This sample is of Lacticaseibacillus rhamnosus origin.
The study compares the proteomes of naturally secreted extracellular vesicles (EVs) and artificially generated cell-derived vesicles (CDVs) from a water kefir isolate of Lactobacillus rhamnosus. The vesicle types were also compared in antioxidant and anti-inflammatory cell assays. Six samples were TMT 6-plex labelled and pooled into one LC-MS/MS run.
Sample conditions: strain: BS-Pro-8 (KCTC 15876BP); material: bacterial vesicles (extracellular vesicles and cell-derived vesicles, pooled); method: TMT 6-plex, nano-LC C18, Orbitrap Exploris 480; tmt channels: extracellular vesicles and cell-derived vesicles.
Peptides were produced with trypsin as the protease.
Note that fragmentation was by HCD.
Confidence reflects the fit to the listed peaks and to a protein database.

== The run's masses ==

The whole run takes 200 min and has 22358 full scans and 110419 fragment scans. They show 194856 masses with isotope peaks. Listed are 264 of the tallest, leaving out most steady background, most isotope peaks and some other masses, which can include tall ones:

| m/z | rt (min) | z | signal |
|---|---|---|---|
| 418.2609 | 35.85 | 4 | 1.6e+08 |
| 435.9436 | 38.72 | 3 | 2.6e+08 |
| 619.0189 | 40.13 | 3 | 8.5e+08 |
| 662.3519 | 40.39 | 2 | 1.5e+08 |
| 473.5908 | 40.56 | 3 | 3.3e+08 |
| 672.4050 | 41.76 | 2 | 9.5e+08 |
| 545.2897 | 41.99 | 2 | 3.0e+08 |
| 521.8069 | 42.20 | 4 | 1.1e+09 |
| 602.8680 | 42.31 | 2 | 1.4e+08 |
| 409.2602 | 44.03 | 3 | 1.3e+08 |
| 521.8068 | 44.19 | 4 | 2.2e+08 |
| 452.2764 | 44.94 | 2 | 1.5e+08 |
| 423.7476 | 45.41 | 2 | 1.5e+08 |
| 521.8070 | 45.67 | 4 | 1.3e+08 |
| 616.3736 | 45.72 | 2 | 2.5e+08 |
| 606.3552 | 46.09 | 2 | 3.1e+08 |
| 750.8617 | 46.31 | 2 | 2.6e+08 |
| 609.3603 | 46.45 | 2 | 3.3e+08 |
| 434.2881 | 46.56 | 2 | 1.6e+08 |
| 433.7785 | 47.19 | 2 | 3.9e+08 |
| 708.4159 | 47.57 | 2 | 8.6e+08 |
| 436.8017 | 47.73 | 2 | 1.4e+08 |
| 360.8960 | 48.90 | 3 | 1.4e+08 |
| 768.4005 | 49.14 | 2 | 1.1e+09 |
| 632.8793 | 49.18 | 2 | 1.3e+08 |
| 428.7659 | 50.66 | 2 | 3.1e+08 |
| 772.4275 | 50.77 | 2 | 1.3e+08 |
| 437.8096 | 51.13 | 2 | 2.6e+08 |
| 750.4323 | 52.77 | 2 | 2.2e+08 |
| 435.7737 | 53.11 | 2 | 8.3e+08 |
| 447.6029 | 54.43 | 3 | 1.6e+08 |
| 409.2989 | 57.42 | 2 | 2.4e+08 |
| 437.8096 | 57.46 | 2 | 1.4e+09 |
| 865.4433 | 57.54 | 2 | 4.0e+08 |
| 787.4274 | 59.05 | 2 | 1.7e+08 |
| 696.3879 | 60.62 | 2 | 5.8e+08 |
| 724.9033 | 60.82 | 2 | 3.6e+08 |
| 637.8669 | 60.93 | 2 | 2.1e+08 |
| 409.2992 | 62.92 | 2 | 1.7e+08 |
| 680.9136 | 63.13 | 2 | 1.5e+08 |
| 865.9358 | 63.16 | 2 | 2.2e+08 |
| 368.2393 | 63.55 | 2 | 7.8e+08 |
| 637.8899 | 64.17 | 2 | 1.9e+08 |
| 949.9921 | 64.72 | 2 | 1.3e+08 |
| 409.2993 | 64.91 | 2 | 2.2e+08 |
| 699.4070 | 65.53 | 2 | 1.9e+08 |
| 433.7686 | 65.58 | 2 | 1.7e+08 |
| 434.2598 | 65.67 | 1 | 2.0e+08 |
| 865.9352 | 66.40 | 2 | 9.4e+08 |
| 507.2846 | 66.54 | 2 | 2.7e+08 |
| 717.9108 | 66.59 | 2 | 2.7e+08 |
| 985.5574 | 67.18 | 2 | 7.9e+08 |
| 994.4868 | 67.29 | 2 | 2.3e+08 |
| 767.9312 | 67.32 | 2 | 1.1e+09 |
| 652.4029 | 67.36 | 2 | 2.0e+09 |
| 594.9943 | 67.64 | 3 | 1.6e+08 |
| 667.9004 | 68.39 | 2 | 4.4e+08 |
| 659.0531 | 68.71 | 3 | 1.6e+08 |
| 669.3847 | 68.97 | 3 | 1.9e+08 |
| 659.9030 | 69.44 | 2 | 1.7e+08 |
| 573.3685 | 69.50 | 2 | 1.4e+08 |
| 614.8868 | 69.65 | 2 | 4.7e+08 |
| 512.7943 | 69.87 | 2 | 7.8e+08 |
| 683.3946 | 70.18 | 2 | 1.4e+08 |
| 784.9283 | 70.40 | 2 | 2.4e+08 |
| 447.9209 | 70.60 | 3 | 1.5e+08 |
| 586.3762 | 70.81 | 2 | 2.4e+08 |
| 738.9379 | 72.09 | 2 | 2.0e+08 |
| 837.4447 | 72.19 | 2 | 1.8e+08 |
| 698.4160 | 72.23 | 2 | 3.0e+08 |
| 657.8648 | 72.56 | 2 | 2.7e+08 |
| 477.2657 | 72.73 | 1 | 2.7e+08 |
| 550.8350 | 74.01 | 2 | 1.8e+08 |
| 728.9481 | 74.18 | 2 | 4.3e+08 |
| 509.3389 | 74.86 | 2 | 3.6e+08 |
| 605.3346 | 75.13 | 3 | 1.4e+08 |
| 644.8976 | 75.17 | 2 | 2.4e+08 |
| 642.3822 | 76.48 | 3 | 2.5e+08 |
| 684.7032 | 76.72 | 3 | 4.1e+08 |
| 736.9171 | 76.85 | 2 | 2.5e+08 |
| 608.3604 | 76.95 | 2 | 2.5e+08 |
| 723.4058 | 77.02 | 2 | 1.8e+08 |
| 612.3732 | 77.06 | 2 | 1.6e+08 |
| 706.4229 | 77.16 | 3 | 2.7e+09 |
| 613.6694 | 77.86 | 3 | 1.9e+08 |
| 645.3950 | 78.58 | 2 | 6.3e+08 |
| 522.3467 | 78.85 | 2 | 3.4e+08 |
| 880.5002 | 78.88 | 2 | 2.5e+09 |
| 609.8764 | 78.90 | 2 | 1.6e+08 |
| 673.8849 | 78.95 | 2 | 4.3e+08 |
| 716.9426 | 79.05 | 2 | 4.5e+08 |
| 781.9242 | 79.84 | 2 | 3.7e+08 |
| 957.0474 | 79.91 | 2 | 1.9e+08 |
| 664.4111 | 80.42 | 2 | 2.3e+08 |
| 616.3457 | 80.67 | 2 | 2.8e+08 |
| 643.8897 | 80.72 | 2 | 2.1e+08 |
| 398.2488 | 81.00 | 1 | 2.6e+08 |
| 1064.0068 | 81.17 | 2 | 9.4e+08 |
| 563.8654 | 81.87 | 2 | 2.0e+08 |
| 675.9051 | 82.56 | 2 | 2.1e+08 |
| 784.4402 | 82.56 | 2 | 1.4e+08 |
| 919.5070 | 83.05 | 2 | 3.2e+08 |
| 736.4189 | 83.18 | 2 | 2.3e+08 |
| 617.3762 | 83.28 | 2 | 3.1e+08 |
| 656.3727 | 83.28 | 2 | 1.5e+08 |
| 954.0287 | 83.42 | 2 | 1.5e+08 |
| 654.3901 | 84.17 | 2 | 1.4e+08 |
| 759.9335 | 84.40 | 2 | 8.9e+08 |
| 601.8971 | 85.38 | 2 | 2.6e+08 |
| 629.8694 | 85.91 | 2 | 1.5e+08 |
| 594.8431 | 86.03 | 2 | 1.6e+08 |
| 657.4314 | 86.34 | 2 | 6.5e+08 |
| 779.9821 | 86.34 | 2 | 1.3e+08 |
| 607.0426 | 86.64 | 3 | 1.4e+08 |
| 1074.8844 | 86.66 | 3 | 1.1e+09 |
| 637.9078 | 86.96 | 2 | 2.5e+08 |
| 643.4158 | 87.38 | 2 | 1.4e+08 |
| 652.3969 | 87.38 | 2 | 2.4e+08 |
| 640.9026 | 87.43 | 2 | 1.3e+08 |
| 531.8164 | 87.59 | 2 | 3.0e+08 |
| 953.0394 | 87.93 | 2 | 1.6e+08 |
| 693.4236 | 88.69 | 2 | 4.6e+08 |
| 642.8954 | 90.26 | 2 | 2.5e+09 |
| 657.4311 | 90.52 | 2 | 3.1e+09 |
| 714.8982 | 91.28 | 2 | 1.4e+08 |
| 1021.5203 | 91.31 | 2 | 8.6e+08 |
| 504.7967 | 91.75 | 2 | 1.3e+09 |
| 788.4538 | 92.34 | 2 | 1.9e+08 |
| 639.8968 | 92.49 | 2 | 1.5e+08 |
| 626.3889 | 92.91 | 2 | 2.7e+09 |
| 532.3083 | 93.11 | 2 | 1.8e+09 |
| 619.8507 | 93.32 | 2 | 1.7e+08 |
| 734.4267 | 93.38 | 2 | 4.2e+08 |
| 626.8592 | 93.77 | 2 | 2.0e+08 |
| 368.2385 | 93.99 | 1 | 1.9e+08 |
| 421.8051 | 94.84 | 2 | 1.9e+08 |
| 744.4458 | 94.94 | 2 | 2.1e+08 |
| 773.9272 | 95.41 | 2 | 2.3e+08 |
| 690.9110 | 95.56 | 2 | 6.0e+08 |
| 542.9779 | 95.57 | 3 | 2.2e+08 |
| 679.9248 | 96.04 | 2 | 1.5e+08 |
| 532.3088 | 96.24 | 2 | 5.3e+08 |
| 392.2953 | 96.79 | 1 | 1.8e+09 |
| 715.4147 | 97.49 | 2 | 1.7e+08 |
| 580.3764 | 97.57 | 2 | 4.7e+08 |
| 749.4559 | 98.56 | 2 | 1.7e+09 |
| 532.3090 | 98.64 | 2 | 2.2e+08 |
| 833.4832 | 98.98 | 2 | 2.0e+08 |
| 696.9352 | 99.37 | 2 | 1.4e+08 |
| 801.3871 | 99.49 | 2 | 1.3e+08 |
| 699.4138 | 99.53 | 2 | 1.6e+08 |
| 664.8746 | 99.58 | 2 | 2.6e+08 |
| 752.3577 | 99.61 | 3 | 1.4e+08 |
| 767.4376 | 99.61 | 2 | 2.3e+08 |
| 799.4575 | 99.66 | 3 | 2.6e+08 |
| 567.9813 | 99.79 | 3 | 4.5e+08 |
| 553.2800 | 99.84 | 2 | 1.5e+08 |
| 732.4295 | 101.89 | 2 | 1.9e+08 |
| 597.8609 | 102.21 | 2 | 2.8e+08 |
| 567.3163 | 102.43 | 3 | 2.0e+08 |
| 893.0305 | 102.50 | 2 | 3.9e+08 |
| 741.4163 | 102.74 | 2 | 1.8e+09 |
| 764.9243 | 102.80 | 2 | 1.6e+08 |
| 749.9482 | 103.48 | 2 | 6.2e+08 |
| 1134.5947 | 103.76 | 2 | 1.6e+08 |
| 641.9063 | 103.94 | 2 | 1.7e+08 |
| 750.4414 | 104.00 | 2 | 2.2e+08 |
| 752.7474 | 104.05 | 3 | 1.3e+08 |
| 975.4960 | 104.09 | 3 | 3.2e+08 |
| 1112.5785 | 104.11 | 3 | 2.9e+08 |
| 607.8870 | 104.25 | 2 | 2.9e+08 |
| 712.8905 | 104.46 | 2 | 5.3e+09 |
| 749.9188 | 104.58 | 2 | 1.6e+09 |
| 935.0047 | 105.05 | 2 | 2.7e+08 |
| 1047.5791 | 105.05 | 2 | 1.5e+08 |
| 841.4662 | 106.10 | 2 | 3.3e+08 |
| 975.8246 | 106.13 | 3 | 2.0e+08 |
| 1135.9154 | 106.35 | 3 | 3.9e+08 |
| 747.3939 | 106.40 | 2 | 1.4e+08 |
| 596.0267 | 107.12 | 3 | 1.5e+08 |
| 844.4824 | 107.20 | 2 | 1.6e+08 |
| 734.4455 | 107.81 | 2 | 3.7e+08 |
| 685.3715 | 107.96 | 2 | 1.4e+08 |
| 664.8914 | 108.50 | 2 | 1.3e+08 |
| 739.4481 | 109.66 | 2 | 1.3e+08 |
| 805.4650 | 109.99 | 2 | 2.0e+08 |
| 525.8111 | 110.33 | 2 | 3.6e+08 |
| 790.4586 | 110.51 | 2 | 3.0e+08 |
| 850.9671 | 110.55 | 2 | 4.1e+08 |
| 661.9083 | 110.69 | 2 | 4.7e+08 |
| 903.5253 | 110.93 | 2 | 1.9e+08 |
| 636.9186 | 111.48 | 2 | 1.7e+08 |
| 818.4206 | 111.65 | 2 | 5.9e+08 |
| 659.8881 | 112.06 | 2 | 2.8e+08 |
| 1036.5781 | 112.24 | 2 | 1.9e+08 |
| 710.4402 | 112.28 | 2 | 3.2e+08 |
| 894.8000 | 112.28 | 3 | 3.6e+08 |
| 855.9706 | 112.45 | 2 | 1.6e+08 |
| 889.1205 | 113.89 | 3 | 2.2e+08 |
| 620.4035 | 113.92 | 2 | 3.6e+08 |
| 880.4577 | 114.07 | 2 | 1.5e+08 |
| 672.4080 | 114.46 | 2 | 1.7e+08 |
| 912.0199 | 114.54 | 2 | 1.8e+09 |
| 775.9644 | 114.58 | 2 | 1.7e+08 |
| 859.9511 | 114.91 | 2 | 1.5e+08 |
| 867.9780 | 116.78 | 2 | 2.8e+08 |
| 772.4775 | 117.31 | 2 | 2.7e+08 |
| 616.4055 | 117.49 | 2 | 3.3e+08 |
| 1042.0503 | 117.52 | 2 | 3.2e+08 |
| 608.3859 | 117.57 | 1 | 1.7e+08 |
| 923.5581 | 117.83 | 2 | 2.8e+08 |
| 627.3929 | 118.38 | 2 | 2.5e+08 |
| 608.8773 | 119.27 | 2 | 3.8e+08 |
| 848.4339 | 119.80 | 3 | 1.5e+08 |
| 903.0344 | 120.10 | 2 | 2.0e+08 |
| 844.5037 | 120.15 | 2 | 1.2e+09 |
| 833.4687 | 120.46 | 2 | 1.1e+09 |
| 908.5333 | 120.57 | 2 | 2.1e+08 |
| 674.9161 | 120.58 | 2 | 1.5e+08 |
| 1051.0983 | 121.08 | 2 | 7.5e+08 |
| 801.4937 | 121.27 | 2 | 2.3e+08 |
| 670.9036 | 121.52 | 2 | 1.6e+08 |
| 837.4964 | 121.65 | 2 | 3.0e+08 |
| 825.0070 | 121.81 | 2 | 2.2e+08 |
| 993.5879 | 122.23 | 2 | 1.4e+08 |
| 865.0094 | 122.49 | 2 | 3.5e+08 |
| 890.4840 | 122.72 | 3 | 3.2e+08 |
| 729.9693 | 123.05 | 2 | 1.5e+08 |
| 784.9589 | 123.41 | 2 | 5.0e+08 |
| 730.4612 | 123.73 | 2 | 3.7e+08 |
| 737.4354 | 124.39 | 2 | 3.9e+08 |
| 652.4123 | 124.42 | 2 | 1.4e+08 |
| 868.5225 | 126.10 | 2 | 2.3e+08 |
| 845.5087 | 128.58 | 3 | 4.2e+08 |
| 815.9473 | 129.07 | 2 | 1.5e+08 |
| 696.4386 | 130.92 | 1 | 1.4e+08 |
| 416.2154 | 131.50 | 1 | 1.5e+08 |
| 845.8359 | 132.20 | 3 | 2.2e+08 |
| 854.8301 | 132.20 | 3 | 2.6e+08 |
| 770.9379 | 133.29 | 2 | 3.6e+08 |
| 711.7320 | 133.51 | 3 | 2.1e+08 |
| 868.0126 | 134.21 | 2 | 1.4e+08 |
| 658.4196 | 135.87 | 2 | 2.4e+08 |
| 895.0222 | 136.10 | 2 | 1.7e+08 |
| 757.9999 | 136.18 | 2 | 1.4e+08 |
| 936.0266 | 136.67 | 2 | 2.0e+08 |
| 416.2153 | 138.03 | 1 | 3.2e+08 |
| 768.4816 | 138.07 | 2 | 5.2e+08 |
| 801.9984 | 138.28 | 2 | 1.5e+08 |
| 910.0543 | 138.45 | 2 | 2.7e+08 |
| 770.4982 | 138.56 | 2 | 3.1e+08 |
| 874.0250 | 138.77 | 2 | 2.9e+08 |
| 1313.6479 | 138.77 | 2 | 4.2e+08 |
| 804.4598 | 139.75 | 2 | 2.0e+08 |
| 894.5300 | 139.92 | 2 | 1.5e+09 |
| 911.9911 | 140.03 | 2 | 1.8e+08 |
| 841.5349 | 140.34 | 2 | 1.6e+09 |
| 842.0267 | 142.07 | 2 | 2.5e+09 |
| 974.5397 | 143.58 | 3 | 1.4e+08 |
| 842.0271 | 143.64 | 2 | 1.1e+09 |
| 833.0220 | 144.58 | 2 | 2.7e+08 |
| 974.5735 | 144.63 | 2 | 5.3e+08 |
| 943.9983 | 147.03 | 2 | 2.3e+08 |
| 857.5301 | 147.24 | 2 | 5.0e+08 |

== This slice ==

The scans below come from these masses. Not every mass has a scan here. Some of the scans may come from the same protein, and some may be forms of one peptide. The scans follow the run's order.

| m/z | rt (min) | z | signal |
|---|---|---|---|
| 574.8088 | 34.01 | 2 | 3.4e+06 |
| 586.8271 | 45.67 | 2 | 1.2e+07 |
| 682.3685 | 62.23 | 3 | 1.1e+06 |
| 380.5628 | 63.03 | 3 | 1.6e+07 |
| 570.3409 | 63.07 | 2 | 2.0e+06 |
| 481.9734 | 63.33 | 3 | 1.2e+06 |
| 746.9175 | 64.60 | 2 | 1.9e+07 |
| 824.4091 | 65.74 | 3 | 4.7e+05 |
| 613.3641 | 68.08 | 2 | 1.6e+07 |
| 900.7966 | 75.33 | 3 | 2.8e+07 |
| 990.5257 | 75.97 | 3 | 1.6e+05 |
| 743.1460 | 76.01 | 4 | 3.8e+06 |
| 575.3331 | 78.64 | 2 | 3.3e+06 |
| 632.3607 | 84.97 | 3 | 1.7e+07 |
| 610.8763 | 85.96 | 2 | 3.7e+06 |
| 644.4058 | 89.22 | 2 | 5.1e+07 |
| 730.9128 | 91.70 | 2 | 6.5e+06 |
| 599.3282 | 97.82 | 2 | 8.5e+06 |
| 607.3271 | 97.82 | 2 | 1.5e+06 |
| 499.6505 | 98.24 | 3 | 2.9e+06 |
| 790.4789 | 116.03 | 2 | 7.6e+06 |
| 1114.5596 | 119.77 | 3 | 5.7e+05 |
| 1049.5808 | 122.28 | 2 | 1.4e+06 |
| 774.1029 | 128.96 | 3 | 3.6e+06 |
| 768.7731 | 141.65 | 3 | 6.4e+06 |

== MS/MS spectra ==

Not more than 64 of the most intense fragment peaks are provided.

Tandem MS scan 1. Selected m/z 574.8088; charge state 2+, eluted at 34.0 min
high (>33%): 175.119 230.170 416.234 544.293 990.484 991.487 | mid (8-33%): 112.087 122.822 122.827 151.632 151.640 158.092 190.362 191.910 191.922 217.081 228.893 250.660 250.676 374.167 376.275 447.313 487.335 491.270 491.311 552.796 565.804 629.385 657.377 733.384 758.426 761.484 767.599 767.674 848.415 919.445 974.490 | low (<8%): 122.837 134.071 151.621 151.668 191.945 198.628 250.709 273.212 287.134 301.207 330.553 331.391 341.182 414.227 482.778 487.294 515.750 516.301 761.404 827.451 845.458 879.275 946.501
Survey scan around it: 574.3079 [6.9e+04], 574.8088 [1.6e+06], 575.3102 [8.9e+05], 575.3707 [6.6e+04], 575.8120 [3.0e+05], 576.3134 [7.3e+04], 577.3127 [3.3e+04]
Best match: [TMT6plex]-ADQITSER [99%]
From: GalM (galM, Q29ZI5)
What each peak is: 112.09 is immonium R-NH3, 158.09 is y1-NH3+, 175.12 is y1+, 230.17 is tag ion, 273.21 is a1+, 287.13 is y2-NH3+, 301.21 is b1+, 374.17 is y3-NH3+, 416.23 is b2+, 516.30 is a3+, 544.29 is b3+, 565.80 is precursor-H2O++, 629.39 is a4+, 657.38 is b4+, 733.38 is y6+, 758.43 is b5+, 827.45 is b6-H2O+, 845.46 is b6+, 848.42 is y7+, 946.50 is a7+, 974.49 is b7+

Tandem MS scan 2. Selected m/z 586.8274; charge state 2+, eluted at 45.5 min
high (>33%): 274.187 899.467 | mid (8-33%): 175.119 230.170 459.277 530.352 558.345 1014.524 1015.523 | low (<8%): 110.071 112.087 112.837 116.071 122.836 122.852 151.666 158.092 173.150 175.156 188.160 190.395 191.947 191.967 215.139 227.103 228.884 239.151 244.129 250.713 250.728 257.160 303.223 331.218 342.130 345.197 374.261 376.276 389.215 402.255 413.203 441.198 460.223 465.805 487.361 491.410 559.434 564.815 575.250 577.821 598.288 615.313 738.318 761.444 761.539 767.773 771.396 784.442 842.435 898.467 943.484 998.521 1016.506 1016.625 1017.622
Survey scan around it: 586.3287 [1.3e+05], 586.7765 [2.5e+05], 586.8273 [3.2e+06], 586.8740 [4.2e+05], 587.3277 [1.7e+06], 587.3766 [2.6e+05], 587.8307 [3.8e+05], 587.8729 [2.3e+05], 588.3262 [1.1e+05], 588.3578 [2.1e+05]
Best match: [TMT6plex]-TAGVPEDVR [99%]
From: Small ribosomal subunit protein uS13 (rpsM, J7MG22)
What each peak is: 112.09 is immonium R-NH3, 158.09 is y1-NH3+, 175.12 is y1+, 227.10 is internal-PE, 230.17 is tag ion, 257.16 is y2-NH3+, 274.19 is y2+, 303.22 is a1+, 331.22 is b1+, 342.13 is internal-PED, 374.26 is a2+, 389.22 is y3+, 402.26 is b2+, 441.20 is internal-VPED, 459.28 is b3+, 530.35 is a4+, 558.35 is b4+, 577.82 is precursor-H2O++, 598.29 is y5-NH3+, 615.31 is y5+, 771.40 is y7+, 784.44 is b6+, 842.44 is y8+, 899.47 is b7+

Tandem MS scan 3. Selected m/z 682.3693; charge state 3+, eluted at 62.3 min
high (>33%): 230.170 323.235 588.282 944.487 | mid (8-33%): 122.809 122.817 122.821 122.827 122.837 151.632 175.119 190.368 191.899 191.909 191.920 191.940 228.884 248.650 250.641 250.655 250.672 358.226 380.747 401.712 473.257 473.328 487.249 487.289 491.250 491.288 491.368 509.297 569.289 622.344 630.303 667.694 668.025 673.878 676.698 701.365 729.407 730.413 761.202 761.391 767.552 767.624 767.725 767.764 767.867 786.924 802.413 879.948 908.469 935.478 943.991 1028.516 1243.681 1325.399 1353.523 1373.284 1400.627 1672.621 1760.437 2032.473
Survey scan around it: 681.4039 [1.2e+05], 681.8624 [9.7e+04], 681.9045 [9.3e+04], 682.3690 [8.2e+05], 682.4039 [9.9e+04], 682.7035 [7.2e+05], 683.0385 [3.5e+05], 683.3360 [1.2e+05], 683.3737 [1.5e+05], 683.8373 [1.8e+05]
Best match: [TMT6plex]-QDDLTPEQEDK[TMT6plex]IR [99%]
From: Small ribosomal subunit protein uS13 (rpsM, J7MG22)
What each peak is: 175.12 is y1+, 230.17 is tag ion, 323.24 is y3++, 358.23 is b1+, 380.75 is y4++, 473.26 is b2+, 509.30 is y6++, 588.28 is b3+, 622.34 is y8++, 676.70 is precursor-NH3+++, 701.37 is b4+, 729.41 is y10++, 786.92 is y11++, 802.41 is b5+, 1028.52 is b7+, 1243.68 is y8+, 1400.63 is b10+

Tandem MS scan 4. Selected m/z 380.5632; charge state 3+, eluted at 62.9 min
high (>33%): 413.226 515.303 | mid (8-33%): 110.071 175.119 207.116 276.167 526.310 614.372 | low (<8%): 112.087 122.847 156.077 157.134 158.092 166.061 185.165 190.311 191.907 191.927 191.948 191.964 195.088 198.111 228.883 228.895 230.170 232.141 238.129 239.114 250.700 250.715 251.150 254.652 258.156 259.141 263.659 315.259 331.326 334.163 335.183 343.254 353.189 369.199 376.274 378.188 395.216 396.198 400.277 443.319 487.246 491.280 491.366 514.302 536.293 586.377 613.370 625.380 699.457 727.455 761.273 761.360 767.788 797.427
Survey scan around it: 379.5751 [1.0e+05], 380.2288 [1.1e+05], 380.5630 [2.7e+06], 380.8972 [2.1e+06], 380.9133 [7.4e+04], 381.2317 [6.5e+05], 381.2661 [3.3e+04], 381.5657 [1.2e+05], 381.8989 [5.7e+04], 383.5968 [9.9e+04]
Best match: [TMT6plex]-LGDVIHTR [99%]
From: GalM (galM, Q29ZI5)
What each peak is: 110.07 is immonium H, 112.09 is immonium R-NH3, 158.09 is y1-NH3+, 175.12 is y1+, 198.11 is y3-H2O++, 207.12 is y3++, 230.17 is tag ion, 239.11 is internal-HT, 251.15 is internal-IH, 254.65 is y4-H2O++, 258.16 is y2-H2O+, 259.14 is y2-NH3+, 263.66 is y4++, 276.17 is y2+, 315.26 is a1+, 343.25 is b1+, 395.22 is y3-H2O+, 396.20 is y3-NH3+, 400.28 is b2+, 413.23 is y3+, 515.30 is b3+, 526.31 is y4+, 586.38 is a4+, 614.37 is b4+, 625.38 is y5+, 699.46 is a5+, 727.46 is b5+, 797.43 is y7+

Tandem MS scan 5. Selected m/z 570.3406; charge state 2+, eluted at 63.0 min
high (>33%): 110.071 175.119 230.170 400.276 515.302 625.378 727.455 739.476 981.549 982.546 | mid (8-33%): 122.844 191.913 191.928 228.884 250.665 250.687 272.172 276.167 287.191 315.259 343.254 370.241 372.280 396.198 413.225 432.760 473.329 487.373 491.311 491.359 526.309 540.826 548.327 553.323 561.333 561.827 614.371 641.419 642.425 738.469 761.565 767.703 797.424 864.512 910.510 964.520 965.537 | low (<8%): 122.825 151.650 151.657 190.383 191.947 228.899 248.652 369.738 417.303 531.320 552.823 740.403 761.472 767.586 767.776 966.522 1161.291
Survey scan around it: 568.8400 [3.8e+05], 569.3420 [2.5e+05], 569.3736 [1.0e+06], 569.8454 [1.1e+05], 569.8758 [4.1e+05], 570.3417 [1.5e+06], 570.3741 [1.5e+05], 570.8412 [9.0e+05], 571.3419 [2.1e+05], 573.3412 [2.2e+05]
Same neutral mass as scan 4, at another charge and at about the same time. The peaks in common include scan 4's b4+, b5+, y1+, y2+, y3+, y4+, y5+ and y7+.
Best match: [TMT6plex]-LGDVIHTR [99%]
From: GalM (galM, Q29ZI5)
What each peak is: 110.07 is immonium H, 175.12 is y1+, 230.17 is tag ion, 276.17 is y2+, 315.26 is a1+, 343.25 is b1+, 372.28 is a2+, 396.20 is y3-NH3+, 400.28 is b2+, 413.23 is y3+, 432.76 is b6++, 515.30 is b3+, 526.31 is y4+, 561.33 is precursor-H2O++, 561.83 is precursor-NH3++, 614.37 is b4+, 625.38 is y5+, 727.46 is b5+, 740.40 is y6+, 797.42 is y7+, 864.51 is b6+

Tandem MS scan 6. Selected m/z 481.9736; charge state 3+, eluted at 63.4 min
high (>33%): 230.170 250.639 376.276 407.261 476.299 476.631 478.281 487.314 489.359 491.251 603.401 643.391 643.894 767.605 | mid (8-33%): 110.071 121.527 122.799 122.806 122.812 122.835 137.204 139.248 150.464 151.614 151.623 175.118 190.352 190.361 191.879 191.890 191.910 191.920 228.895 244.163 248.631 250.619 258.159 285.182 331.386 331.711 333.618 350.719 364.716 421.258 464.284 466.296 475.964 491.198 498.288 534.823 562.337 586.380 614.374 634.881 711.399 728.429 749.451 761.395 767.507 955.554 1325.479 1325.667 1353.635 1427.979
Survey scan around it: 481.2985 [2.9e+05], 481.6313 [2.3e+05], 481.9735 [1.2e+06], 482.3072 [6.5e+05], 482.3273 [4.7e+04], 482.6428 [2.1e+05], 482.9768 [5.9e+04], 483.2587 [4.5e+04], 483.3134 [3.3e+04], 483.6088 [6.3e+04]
Best match: [TMT6plex]-REVNLNIK[TMT6plex] [99%]
From: Small ribosomal subunit protein uS13 (rpsM, J7MG22)
What each peak is: 230.17 is tag ion, 258.16 is b2++, 364.72 is b4++, 376.28 is y1+, 407.26 is y5-NH3++, 421.26 is b5++, 475.96 is precursor-H2O+++, 476.30 is precursor-NH3+++, 476.63 is precursor-NH3+++ isotope, 478.28 is b6++, 487.31 is a2+, 489.36 is y2+, 498.29 is b2-NH3+, 534.82 is b7++, 586.38 is a3+, 603.40 is y3+, 614.37 is b3+, 711.40 is b4-NH3+, 728.43 is b4+, 955.55 is b6+

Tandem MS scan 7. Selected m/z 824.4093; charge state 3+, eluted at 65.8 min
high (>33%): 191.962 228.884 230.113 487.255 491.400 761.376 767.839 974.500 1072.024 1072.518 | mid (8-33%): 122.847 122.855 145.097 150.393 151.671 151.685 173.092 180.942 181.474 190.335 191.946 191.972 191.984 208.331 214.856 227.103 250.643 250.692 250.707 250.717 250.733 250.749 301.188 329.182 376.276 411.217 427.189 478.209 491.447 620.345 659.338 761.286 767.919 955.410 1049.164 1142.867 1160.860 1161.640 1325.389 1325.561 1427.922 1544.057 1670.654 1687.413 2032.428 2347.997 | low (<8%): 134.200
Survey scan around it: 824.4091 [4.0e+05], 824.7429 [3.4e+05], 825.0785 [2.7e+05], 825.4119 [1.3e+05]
Best match: TAGVPEDVRQDDLTPEQEDK[TMT6plex] [85%]
From: Small ribosomal subunit protein uS13 (rpsM, J7MG22)
What each peak is: 145.10 is a2+, 173.09 is b2+, 230.11 is b3+, 301.19 is a4+, 329.18 is b4+, 376.28 is y1+, 620.35 is y3+, 974.50 is y6+, 1072.02 is y16++, 1072.52 is y16++ isotope

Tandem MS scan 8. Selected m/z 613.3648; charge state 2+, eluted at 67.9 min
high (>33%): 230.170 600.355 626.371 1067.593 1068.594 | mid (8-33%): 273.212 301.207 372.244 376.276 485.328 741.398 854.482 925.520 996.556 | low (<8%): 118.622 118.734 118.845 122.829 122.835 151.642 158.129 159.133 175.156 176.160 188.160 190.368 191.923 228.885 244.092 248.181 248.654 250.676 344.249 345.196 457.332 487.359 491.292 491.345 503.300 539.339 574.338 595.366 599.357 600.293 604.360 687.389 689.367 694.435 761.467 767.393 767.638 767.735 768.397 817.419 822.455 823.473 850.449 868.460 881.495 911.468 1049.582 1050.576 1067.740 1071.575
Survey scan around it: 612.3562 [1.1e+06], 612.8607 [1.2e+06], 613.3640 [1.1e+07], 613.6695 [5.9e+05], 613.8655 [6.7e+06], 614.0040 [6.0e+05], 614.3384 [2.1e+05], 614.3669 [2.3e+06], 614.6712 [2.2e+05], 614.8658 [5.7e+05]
Best match: [TMT6plex]-AALDSYK[TMT6plex] [99%]
From: Small ribosomal subunit protein uS13 (rpsM, J7MG22)
What each peak is: 230.17 is tag ion, 273.21 is a1+, 301.21 is b1+, 344.25 is a2+, 372.24 is b2+, 376.28 is y1+, 457.33 is a3+, 485.33 is b3+, 539.34 is y2+, 600.36 is b4+, 604.36 is precursor-H2O++, 626.37 is y3+, 687.39 is b5+, 741.40 is y4+, 822.46 is a6+, 850.45 is b6+, 854.48 is y5+, 925.52 is y6+

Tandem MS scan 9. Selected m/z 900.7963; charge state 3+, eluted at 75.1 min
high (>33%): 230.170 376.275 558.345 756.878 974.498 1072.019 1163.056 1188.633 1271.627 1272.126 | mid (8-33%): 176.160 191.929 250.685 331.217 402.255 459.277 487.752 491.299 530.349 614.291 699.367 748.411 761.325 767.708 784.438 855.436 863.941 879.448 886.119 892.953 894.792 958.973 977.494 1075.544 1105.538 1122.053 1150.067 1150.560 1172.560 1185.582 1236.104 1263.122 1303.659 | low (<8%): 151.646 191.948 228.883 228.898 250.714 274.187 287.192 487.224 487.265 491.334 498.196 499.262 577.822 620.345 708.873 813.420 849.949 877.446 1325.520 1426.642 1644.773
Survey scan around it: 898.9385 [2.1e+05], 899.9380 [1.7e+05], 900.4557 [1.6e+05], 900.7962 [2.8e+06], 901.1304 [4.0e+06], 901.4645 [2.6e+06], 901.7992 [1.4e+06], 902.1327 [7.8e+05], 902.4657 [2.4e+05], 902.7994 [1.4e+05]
Against scan 7, this peptide measures about 229.16 Da heavier. Recurring here: scan 7's y1+, y3+, y6+ and y16++. Shifted by that mass: scan 7's b2+ to 402.26, b3+ to 459.28, b4+ to 558.35.
Best match: [TMT6plex]-TAGVPEDVRQDDLTPEQEDK[TMT6plex] [99%]
From: Small ribosomal subunit protein uS13 (rpsM, J7MG22)
What each peak is: 230.17 is tag ion, 331.22 is b1+, 376.28 is y1+, 402.26 is b2+, 459.28 is b3+, 487.75 is y6++, 491.30 is y2+, 499.26 is internal-DVRQ, 530.35 is a4+, 558.35 is b4+, 577.82 is b9++, 620.35 is y3+, 699.37 is b11++, 748.41 is y4+, 756.88 is b12++, 784.44 is b6+, 813.42 is b13++, 855.44 is b14-NH3++, 863.94 is b14++, 877.45 is y5+, 892.95 is y13-NH3++, 894.79 is precursor-H2O+++, 958.97 is y14++, 974.50 is y6+, 1072.02 is y16++, 1075.54 is y7+, 1105.54 is b18++, 1150.07 is y18++, 1150.56 is y18++ isotope, 1163.06 is b19++, 1185.58 is y19++, 1188.63 is y8+, 1303.66 is y9+

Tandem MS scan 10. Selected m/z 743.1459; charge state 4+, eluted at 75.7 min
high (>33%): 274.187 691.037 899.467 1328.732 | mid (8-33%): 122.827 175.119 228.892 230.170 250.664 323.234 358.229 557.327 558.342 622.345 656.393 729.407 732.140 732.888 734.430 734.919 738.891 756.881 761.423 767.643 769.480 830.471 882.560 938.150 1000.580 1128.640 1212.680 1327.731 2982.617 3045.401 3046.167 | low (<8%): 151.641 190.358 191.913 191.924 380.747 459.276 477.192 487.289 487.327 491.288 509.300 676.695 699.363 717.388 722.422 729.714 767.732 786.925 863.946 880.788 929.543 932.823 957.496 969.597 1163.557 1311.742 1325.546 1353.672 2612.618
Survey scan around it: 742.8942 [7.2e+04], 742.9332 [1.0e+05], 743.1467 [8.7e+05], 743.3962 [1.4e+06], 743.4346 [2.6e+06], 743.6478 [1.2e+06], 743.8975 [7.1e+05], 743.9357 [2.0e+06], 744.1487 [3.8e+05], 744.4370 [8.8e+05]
Against scan 9, this peptide measures about 269.19 Da heavier. The peaks in common include scan 9's b3+, b4+, b11++, b12++ and b14++. Moved by the same mass, divided by the ion's charge: scan 9's y6++ to 622.35 (y8++ here).
Best match: [TMT6plex]-TAGVPEDVRQDDLTPEQEDK[TMT6plex]IR [90%]
From: Small ribosomal subunit protein uS13 (rpsM, J7MG22)
What each peak is: 175.12 is y1+, 230.17 is tag ion, 323.23 is y3++, 380.75 is y4++, 459.28 is b3+, 509.30 is y6++, 558.34 is b4+, 622.35 is y8++, 691.04 is y15+++, 699.36 is b11++, 729.41 is y10++, 738.89 is precursor-NH3++++, 756.88 is b12++, 786.93 is y11++, 863.95 is b14++, 899.47 is b7+
Likely interfering peptide: [TMT6plex]-QQAVLLSGGEVR (2+), giving 274.19 is y2+, 557.33 is b3+, 656.39 is b4+, 717.39 is y7+, 769.48 is b5+, 830.47 is y8+, 882.56 is b6+, 929.54 is y9+, 969.60 is b7+, 1000.58 is y10+, 1128.64 is y11+, 1212.68 is b10+, 1311.74 is b11+

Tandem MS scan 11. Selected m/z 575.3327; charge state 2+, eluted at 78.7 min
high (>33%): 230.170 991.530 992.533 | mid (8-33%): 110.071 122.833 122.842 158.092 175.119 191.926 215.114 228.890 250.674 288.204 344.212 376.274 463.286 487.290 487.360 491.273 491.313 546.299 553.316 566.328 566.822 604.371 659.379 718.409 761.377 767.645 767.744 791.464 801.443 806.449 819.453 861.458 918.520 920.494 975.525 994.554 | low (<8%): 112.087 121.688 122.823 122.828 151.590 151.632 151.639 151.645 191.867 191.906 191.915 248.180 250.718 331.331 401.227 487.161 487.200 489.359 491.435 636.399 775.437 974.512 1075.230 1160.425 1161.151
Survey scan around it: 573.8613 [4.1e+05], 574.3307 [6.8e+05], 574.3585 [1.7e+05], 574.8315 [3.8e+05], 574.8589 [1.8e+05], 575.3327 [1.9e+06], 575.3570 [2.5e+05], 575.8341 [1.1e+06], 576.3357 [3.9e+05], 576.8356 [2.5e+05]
Best match: [TMT6plex]-NFLGGTVGR [99%]
From: GalM (galM, Q29ZI5)
What each peak is: 112.09 is immonium R-NH3, 158.09 is y1-NH3+, 175.12 is y1+, 215.11 is y2-NH3+, 230.17 is tag ion, 344.21 is b1+, 463.29 is a2+, 546.30 is y6+, 566.33 is precursor-H2O++, 566.82 is precursor-NH3++, 604.37 is b3+, 659.38 is y7+, 718.41 is b5+, 791.46 is a6+, 801.44 is b6-H2O+, 806.45 is y8+, 819.45 is b6+, 918.52 is b7+

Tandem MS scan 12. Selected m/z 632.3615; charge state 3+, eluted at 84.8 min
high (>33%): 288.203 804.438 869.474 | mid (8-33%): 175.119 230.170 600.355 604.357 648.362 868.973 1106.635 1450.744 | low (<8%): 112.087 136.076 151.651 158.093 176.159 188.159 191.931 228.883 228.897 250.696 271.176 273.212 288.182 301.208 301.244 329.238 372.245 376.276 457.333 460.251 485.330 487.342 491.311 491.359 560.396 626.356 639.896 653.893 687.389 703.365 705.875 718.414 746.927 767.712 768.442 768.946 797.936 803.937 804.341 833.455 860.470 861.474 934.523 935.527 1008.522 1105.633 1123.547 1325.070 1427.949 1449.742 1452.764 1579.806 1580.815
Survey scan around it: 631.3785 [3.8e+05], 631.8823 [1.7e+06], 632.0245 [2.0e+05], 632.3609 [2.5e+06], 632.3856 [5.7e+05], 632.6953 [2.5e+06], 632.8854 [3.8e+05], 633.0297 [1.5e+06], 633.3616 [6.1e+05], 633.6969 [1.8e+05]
Relative to scan 8, the neutral mass is about 669.35 Da heavier. The peaks in common include that scan's b1+, b2+, b3+, b4+ and b5+.
Best match: [TMT6plex]-AALDSYK[TMT6plex]VEGDLR [99%]
From: Small ribosomal subunit protein uS13 (rpsM, J7MG22)
What each peak is: 112.09 is immonium R-NH3, 136.08 is immonium Y, 158.09 is y1-NH3+, 175.12 is y1+, 230.17 is tag ion, 271.18 is y2-NH3+, 273.21 is a1+, 288.20 is y2+, 301.21 is b1+, 372.25 is b2+, 457.33 is a3+, 460.25 is y4+, 485.33 is b3+, 600.36 is b4+, 604.36 is b7++, 626.36 is precursor-H2O+++, 648.36 is y9++, 653.89 is b8++, 687.39 is b5+, 705.88 is y10++, 718.41 is b9++, 746.93 is b10++, 797.94 is y12++, 804.44 is b11++

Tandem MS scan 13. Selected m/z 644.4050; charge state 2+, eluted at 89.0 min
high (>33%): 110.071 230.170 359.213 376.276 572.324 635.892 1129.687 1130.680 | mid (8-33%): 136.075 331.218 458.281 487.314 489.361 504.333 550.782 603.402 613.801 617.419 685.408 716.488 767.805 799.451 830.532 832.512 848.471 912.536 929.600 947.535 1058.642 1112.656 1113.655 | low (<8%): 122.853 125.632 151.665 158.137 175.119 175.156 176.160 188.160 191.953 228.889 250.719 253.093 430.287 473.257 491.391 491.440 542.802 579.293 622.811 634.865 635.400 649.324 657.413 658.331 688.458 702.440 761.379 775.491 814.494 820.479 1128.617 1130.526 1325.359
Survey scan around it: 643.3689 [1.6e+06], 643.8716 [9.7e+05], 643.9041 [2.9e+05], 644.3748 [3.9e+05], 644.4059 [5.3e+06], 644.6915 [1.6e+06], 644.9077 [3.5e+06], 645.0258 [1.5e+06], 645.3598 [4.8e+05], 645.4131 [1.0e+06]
Relative to scan 6, the neutral mass is about 156.10 Da lighter. Shared peaks include that scan's y1+, y2+ and y3+. Moved by the same mass: scan 6's b3+ to 458.28 (b2+ here), b4+ to 572.32 (b3+ here), b6+ to 799.45 (b5+ here).
Best match: [TMT6plex]-EVNLNIK[TMT6plex] [99%]
From: Small ribosomal subunit protein uS13 (rpsM, J7MG22)
What each peak is: 230.17 is tag ion, 331.22 is a1+, 359.21 is b1+, 376.28 is y1+, 430.29 is a2+, 458.28 is b2+, 489.36 is y2+, 572.32 is b3+, 603.40 is y3+, 635.40 is precursor-H2O++, 635.89 is precursor-NH3++, 657.41 is a4+, 685.41 is b4+, 716.49 is y4+, 799.45 is b5+, 830.53 is y5+, 912.54 is b6+, 929.60 is y6+

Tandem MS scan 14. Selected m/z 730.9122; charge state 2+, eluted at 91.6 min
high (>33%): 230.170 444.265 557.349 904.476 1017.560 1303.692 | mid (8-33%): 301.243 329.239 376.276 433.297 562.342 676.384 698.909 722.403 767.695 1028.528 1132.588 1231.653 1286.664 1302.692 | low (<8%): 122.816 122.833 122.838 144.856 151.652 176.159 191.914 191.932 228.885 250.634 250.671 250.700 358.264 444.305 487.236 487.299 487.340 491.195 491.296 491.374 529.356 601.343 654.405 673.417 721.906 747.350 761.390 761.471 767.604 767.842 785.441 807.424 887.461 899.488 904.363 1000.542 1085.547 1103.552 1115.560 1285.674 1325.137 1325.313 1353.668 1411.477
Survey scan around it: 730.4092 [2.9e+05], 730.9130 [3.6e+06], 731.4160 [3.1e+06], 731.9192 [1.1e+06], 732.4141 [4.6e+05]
Best match: [TMT6plex]-VDLPMNEGK[TMT6plex] [99%]
From: GalM (galM, Q29ZI5)
What each peak is: 230.17 is tag ion, 301.24 is a1+, 329.24 is b1+, 358.26 is y1-H2O+, 376.28 is y1+, 433.30 is y2+, 444.27 is b2+, 529.36 is a3+, 557.35 is b3+, 562.34 is y3+, 654.41 is b4+, 676.38 is y4+, 721.91 is precursor-H2O++, 722.40 is precursor-NH3++, 785.44 is b5+, 807.42 is y5+, 899.49 is b6+, 904.48 is y6+, 1000.54 is y7-NH3+, 1017.56 is y7+, 1028.53 is b7+, 1085.55 is b8+, 1115.56 is y8-NH3+, 1132.59 is y8+

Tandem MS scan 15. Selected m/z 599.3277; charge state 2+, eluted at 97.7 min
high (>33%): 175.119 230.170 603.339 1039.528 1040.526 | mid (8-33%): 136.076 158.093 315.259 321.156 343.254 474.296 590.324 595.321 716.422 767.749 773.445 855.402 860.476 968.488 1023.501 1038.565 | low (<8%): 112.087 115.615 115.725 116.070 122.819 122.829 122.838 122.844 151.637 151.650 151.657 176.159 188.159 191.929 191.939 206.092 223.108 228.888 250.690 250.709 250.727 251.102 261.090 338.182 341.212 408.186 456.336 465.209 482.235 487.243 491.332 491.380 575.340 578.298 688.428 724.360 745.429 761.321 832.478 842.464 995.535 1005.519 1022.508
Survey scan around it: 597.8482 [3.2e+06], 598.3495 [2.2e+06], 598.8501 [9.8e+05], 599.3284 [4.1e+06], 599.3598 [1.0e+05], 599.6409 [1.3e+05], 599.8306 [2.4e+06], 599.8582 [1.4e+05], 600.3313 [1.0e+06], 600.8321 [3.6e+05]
Best match: [TMT6plex]-LMEIGSYR [99%]
From: Small ribosomal subunit protein uS13 (rpsM, J7MG22)
What each peak is: 112.09 is immonium R-NH3, 136.08 is immonium Y, 158.09 is y1-NH3+, 175.12 is y1+, 223.11 is internal-SY-CO, 230.17 is tag ion, 251.10 is internal-SY, 261.09 is internal-ME, 315.26 is a1+, 321.16 is y2-NH3+, 338.18 is y2+, 343.25 is b1+, 408.19 is y3-NH3+, 465.21 is y4-NH3+, 474.30 is b2+, 482.24 is y4+, 575.34 is a3+, 578.30 is y5-NH3+, 590.32 is precursor-H2O++, 595.32 is y5+, 603.34 is b3+, 688.43 is a4+, 716.42 is b4+, 724.36 is y6+, 773.45 is b5+, 832.48 is a6+, 842.46 is b6-H2O+, 855.40 is y7+, 860.48 is b6+, 1005.52 is b7-H2O+

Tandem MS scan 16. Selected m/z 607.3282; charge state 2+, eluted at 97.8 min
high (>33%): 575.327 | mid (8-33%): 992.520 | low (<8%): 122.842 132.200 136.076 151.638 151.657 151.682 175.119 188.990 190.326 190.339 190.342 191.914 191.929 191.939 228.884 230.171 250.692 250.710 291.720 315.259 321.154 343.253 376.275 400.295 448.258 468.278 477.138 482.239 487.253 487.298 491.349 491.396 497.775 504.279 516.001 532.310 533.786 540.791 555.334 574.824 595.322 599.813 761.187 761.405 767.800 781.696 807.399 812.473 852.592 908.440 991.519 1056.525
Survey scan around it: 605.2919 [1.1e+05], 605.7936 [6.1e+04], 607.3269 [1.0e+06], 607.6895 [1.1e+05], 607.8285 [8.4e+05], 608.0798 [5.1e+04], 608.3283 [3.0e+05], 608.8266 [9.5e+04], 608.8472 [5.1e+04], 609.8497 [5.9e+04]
Against scan 15, the neutral mass is about 16.00 Da heavier. Shared peaks include scan 15's b1+, y1+, y4+ and y5+.
Best match: [TMT6plex]-LM[Oxidation]EIGSYR [90%]
From: Small ribosomal subunit protein uS13 (rpsM, J7MG22)
What each peak is: 136.08 is immonium Y, 175.12 is y1+, 230.17 is tag ion, 315.26 is a1+, 321.15 is y2-NH3+, 343.25 is b1+, 482.24 is y4+, 555.33 is b3-CH4SO+, 575.33 is precursor-CH4SO++, 595.32 is y5+, 807.40 is y7-CH4SO+, 812.47 is b6-CH4SO+

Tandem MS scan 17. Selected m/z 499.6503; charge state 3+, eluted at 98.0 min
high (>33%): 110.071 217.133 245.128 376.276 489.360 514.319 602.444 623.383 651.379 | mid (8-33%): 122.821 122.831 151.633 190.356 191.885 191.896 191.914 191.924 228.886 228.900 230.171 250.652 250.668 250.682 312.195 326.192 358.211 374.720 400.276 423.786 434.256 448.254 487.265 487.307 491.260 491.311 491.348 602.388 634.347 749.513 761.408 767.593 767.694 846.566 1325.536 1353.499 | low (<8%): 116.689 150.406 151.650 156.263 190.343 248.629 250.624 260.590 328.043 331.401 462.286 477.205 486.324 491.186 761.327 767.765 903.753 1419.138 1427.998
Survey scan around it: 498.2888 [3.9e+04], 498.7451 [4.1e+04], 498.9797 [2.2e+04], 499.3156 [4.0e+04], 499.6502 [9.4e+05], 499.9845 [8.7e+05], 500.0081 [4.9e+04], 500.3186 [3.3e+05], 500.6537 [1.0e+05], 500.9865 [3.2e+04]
Best match: [TMT6plex]-GINHPFLLK[TMT6plex] [99%]
From: GalM (galM, Q29ZI5)
What each peak is: 110.07 is immonium H, 217.13 is internal-PF-CO, 230.17 is tag ion, 245.13 is internal-PF, 326.19 is b4++, 358.21 is internal-PFL, 374.72 is b5++, 376.28 is y1+, 400.28 is b2+, 423.79 is y5++, 448.25 is b6++, 486.32 is a3+, 489.36 is y2+, 514.32 is b3+, 602.44 is y3+, 623.38 is a4+, 634.35 is b4-NH3+, 651.38 is b4+, 749.51 is y4+, 846.57 is y5+

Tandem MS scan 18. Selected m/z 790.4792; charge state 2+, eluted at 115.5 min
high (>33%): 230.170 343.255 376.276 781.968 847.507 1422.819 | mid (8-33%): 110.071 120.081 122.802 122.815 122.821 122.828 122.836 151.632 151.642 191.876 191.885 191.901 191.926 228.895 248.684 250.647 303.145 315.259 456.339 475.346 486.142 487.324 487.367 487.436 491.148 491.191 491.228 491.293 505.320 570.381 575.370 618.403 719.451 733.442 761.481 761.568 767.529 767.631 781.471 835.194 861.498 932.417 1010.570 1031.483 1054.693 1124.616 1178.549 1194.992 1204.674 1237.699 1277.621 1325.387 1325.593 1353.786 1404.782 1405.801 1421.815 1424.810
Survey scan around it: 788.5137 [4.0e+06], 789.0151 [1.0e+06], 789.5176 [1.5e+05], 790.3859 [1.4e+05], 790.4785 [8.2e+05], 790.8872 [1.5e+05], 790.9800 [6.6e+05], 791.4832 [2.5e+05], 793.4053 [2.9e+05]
Best match: [TMT6plex]-LLNYGATLEK[TMT6plex] [99%]
From: GalM (galM, Q29ZI5)
What each peak is: 230.17 is tag ion, 315.26 is a1+, 343.26 is b1+, 376.28 is y1+, 456.34 is b2+, 505.32 is y2+, 570.38 is b3+, 618.40 is y3+, 719.45 is y4+, 733.44 is b4+, 781.47 is precursor-H2O++, 781.97 is precursor-NH3++, 847.51 is y6+, 861.50 is b6+, 1010.57 is y7+, 1124.62 is y8+, 1204.67 is b9+, 1237.70 is y9+

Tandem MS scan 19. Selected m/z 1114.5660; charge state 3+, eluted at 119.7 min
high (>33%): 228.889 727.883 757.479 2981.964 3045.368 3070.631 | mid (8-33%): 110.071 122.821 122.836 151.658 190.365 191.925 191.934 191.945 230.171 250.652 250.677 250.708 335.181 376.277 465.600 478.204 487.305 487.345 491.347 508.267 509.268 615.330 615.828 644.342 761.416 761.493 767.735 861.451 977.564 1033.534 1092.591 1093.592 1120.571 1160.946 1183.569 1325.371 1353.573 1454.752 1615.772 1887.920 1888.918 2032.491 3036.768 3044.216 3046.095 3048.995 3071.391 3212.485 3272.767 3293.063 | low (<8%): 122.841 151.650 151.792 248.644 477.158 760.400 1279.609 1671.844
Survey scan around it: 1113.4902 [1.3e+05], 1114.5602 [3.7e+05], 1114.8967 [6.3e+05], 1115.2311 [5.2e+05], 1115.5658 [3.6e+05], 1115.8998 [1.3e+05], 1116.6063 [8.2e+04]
Best match: [TMT6plex]-TEQTATTASASFTFVDPAGHN[Deamidated]GYPGNLK[TMT6plex] [90%]
From: GalM (galM, Q29ZI5)
What each peak is: 110.07 is immonium H, 230.17 is tag ion, 376.28 is y1+, 478.20 is internal-PAGHN[Deamidated], 615.33 is y9++, 615.83 is y9++ isotope, 727.88 is y12++, 757.48 is y5+, 760.40 is b5+, 861.45 is b6+, 977.56 is y7+, 1033.53 is b8+, 1092.59 is y8+, 1093.59 is y8+ isotope, 1120.57 is b9+, 1454.75 is y12+, 1887.92 is b16+, 1888.92 is b16+ isotope

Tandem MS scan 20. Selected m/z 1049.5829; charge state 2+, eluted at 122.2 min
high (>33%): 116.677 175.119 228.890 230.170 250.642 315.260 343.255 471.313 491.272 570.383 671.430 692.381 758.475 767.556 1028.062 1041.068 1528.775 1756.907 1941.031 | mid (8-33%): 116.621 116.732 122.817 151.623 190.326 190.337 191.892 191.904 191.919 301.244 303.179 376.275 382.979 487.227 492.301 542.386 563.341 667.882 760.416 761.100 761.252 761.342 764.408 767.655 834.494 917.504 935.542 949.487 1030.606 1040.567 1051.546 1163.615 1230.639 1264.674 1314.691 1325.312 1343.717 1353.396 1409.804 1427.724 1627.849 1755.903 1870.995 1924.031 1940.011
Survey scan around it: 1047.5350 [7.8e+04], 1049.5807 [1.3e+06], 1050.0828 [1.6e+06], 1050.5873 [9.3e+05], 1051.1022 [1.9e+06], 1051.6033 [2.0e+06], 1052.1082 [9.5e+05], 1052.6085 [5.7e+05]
Best match: [TMT6plex]-LQVTYTLTNANALQYR [99%]
From: GalM (galM, Q29ZI5)
What each peak is: 175.12 is y1+, 230.17 is tag ion, 315.26 is a1+, 343.26 is b1+, 471.31 is b2+, 542.39 is a3+, 570.38 is b3+, 671.43 is b4+, 764.41 is y6+, 834.49 is b5+, 935.54 is b6+, 949.49 is y8+, 1030.61 is b7-H2O+, 1040.57 is precursor-H2O++, 1041.07 is precursor-NH3++, 1163.62 is y10+, 1264.67 is y11+, 1427.72 is y12+, 1528.78 is y13+, 1627.85 is y14+, 1755.90 is y15+, 1756.91 is y15+ isotope, 1924.03 is b15+

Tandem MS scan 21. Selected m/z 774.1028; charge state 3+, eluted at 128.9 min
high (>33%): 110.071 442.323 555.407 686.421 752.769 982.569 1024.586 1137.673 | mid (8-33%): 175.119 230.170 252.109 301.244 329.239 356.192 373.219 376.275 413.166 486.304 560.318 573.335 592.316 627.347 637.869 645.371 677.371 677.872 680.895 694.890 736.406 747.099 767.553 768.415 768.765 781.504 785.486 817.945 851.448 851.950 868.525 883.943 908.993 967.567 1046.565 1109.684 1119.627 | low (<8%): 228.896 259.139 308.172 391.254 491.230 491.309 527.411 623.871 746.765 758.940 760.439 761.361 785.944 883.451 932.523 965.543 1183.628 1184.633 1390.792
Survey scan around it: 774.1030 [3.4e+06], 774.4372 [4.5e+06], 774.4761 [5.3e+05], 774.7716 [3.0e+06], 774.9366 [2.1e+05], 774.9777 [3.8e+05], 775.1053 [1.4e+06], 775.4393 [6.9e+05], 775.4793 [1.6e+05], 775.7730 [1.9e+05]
Best match: [TMT6plex]-VLLPEADGLHNM[Oxidation]VLSLPTR [99%]
From: GalM (galM, Q29ZI5)
What each peak is: 110.07 is immonium H, 175.12 is y1+, 230.17 is tag ion, 252.11 is internal-HN, 259.14 is y2-NH3+, 301.24 is a1+, 308.17 is internal-GLH, 329.24 is b1+, 356.19 is y3-NH3+, 373.22 is y3+, 413.17 is internal-PEAD, 442.32 is b2+, 486.30 is y4+, 527.41 is a3+, 555.41 is b3+, 560.32 is y10-CH4SO++, 573.34 is y5+, 592.32 is y10++, 637.87 is b10++, 645.37 is y12-CH4SO++, 677.37 is y12++, 677.87 is y12++ isotope, 686.42 is y6+, 694.89 is b11++, 752.77 is precursor-CH4SO+++, 768.42 is b12++, 781.50 is b5+, 785.49 is y7+, 817.95 is b13++, 851.45 is y16-CH4SO++, 851.95 is y16-CH4SO++ isotope, 868.53 is y8-CH4SO+, 883.45 is y16++, 908.99 is b15-H2O++, 932.52 is y8+, 965.54 is b16-H2O++, 967.57 is b7+, 982.57 is y9-CH4SO+, 1024.59 is b8+, 1046.57 is y9+, 1109.68 is a9+, 1119.63 is y10-CH4SO+, 1137.67 is b9+, 1183.63 is y10+, 1184.63 is y10+ isotope

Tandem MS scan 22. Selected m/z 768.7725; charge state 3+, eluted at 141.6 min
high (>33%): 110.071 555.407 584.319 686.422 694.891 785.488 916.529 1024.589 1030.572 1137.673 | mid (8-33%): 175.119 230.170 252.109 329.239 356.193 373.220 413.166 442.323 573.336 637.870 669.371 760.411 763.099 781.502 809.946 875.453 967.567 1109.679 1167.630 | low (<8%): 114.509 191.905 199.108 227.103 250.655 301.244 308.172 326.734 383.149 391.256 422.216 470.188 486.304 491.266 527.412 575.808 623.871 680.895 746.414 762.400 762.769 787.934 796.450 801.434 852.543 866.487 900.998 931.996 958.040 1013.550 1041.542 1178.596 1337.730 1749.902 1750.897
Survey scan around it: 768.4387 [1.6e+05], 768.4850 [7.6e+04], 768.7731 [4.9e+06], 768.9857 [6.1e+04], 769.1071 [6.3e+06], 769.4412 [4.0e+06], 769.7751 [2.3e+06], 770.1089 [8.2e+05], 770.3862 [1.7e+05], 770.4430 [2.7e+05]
Compared with scan 21, the neutral mass is about 15.99 Da lighter. Shared peaks include that scan's b10++, b11++, y1+, y3+, y4+, y5+, y6+ and y7+. Shifted by that mass, divided by the ion's charge: scan 21's b12++ to 760.41, b13++ to 809.95, y8+ to 916.53, y9+ to 1030.57, y10+ to 1167.63.
Best match: [TMT6plex]-VLLPEADGLHNMVLSLPTR [99%]
From: GalM (galM, Q29ZI5)
What each peak is: 110.07 is immonium H, 175.12 is y1+, 199.11 is internal-PT, 227.10 is internal-PE, 230.17 is tag ion, 252.11 is internal-HN, 301.24 is a1+, 308.17 is internal-GLH, 329.24 is b1+, 356.19 is y3-NH3+, 373.22 is y3+, 383.15 is internal-HNM, 413.17 is internal-PEAD, 422.22 is internal-GLHN, 442.32 is b2+, 470.19 is internal-PEADG, 486.30 is y4+, 527.41 is a3+, 555.41 is b3+, 573.34 is y5+, 575.81 is y10-NH3++, 584.32 is y10++, 637.87 is b10++, 669.37 is y12++, 686.42 is y6+, 694.89 is b11++, 760.41 is b12++, 762.40 is y14++, 762.77 is precursor-H2O+++, 763.10 is precursor-NH3+++, 781.50 is b5+, 785.49 is y7+, 801.43 is b13-NH3++, 809.95 is b13++, 852.54 is b6+, 866.49 is b14++, 875.45 is y16++, 901.00 is b15-H2O++, 916.53 is y8+, 932.00 is y17++, 958.04 is b16-NH3++, 967.57 is b7+, 1013.55 is y9-NH3+, 1024.59 is b8+, 1030.57 is y9+, 1109.68 is a9+, 1137.67 is b9+, 1167.63 is y10+, 1337.73 is y12+, 1749.90 is y16+, 1750.90 is y16+ isotope

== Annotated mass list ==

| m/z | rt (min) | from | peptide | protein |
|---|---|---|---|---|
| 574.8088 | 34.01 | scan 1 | [TMT6plex]-ADQITSER | galM |
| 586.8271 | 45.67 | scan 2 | [TMT6plex]-TAGVPEDVR | rpsM |
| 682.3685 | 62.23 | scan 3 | [TMT6plex]-QDDLTPEQEDK[TMT6plex]IR | rpsM |
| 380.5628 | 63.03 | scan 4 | [TMT6plex]-LGDVIHTR | galM |
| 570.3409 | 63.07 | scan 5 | [TMT6plex]-LGDVIHTR | galM |
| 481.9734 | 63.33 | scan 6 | [TMT6plex]-REVNLNIK[TMT6plex] | rpsM |
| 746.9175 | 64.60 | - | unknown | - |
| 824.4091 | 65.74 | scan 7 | TAGVPEDVRQDDLTPEQEDK[TMT6plex] | rpsM |
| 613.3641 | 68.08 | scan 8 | [TMT6plex]-AALDSYK[TMT6plex] | rpsM |
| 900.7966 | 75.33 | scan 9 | [TMT6plex]-TAGVPEDVRQDDLTPEQEDK[TMT6plex] | rpsM |
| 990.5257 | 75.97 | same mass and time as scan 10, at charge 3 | [TMT6plex]-TAGVPEDVRQDDLTPEQEDK[TMT6plex]IR | rpsM |
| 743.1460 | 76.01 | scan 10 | [TMT6plex]-TAGVPEDVRQDDLTPEQEDK[TMT6plex]IR | rpsM |
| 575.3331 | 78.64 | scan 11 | [TMT6plex]-NFLGGTVGR | galM |
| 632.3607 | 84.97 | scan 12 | [TMT6plex]-AALDSYK[TMT6plex]VEGDLR | rpsM |
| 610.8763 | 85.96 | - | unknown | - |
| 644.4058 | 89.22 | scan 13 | [TMT6plex]-EVNLNIK[TMT6plex] | rpsM |
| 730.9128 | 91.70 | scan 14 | [TMT6plex]-VDLPMNEGK[TMT6plex] | galM |
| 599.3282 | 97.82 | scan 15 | [TMT6plex]-LMEIGSYR | rpsM |
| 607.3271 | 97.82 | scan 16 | [TMT6plex]-LM[Oxidation]EIGSYR | rpsM |
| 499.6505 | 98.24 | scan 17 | [TMT6plex]-GINHPFLLK[TMT6plex] | galM |
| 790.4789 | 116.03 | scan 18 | [TMT6plex]-LLNYGATLEK[TMT6plex] | galM |
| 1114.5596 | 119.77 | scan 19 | [TMT6plex]-TEQTATTASASFTFVDPAGHN[Deamidated]GYPGNLK[TMT6plex] | galM |
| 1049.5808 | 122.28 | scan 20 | [TMT6plex]-LQVTYTLTNANALQYR | galM |
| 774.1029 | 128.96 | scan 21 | [TMT6plex]-VLLPEADGLHNM[Oxidation]VLSLPTR | galM |
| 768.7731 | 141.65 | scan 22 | [TMT6plex]-VLLPEADGLHNMVLSLPTR | galM |

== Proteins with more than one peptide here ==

- Scans 1, 4, 5, 11, 14, 17, 18, 19, 20, 21 and 22: 9 peptides of GalM (galM, Q29ZI5). These scans cover residues 32-60, 68-76, 93-101, 120-163 and 231-255 of its 337 residues.
- Scans 2, 3, 6, 7, 8, 9, 10, 12, 13, 15 and 16: 9 peptides of Small ribosomal subunit protein uS13 (rpsM, J7MG22). These scans cover residues 36-78 and 80-87 of its 121 residues.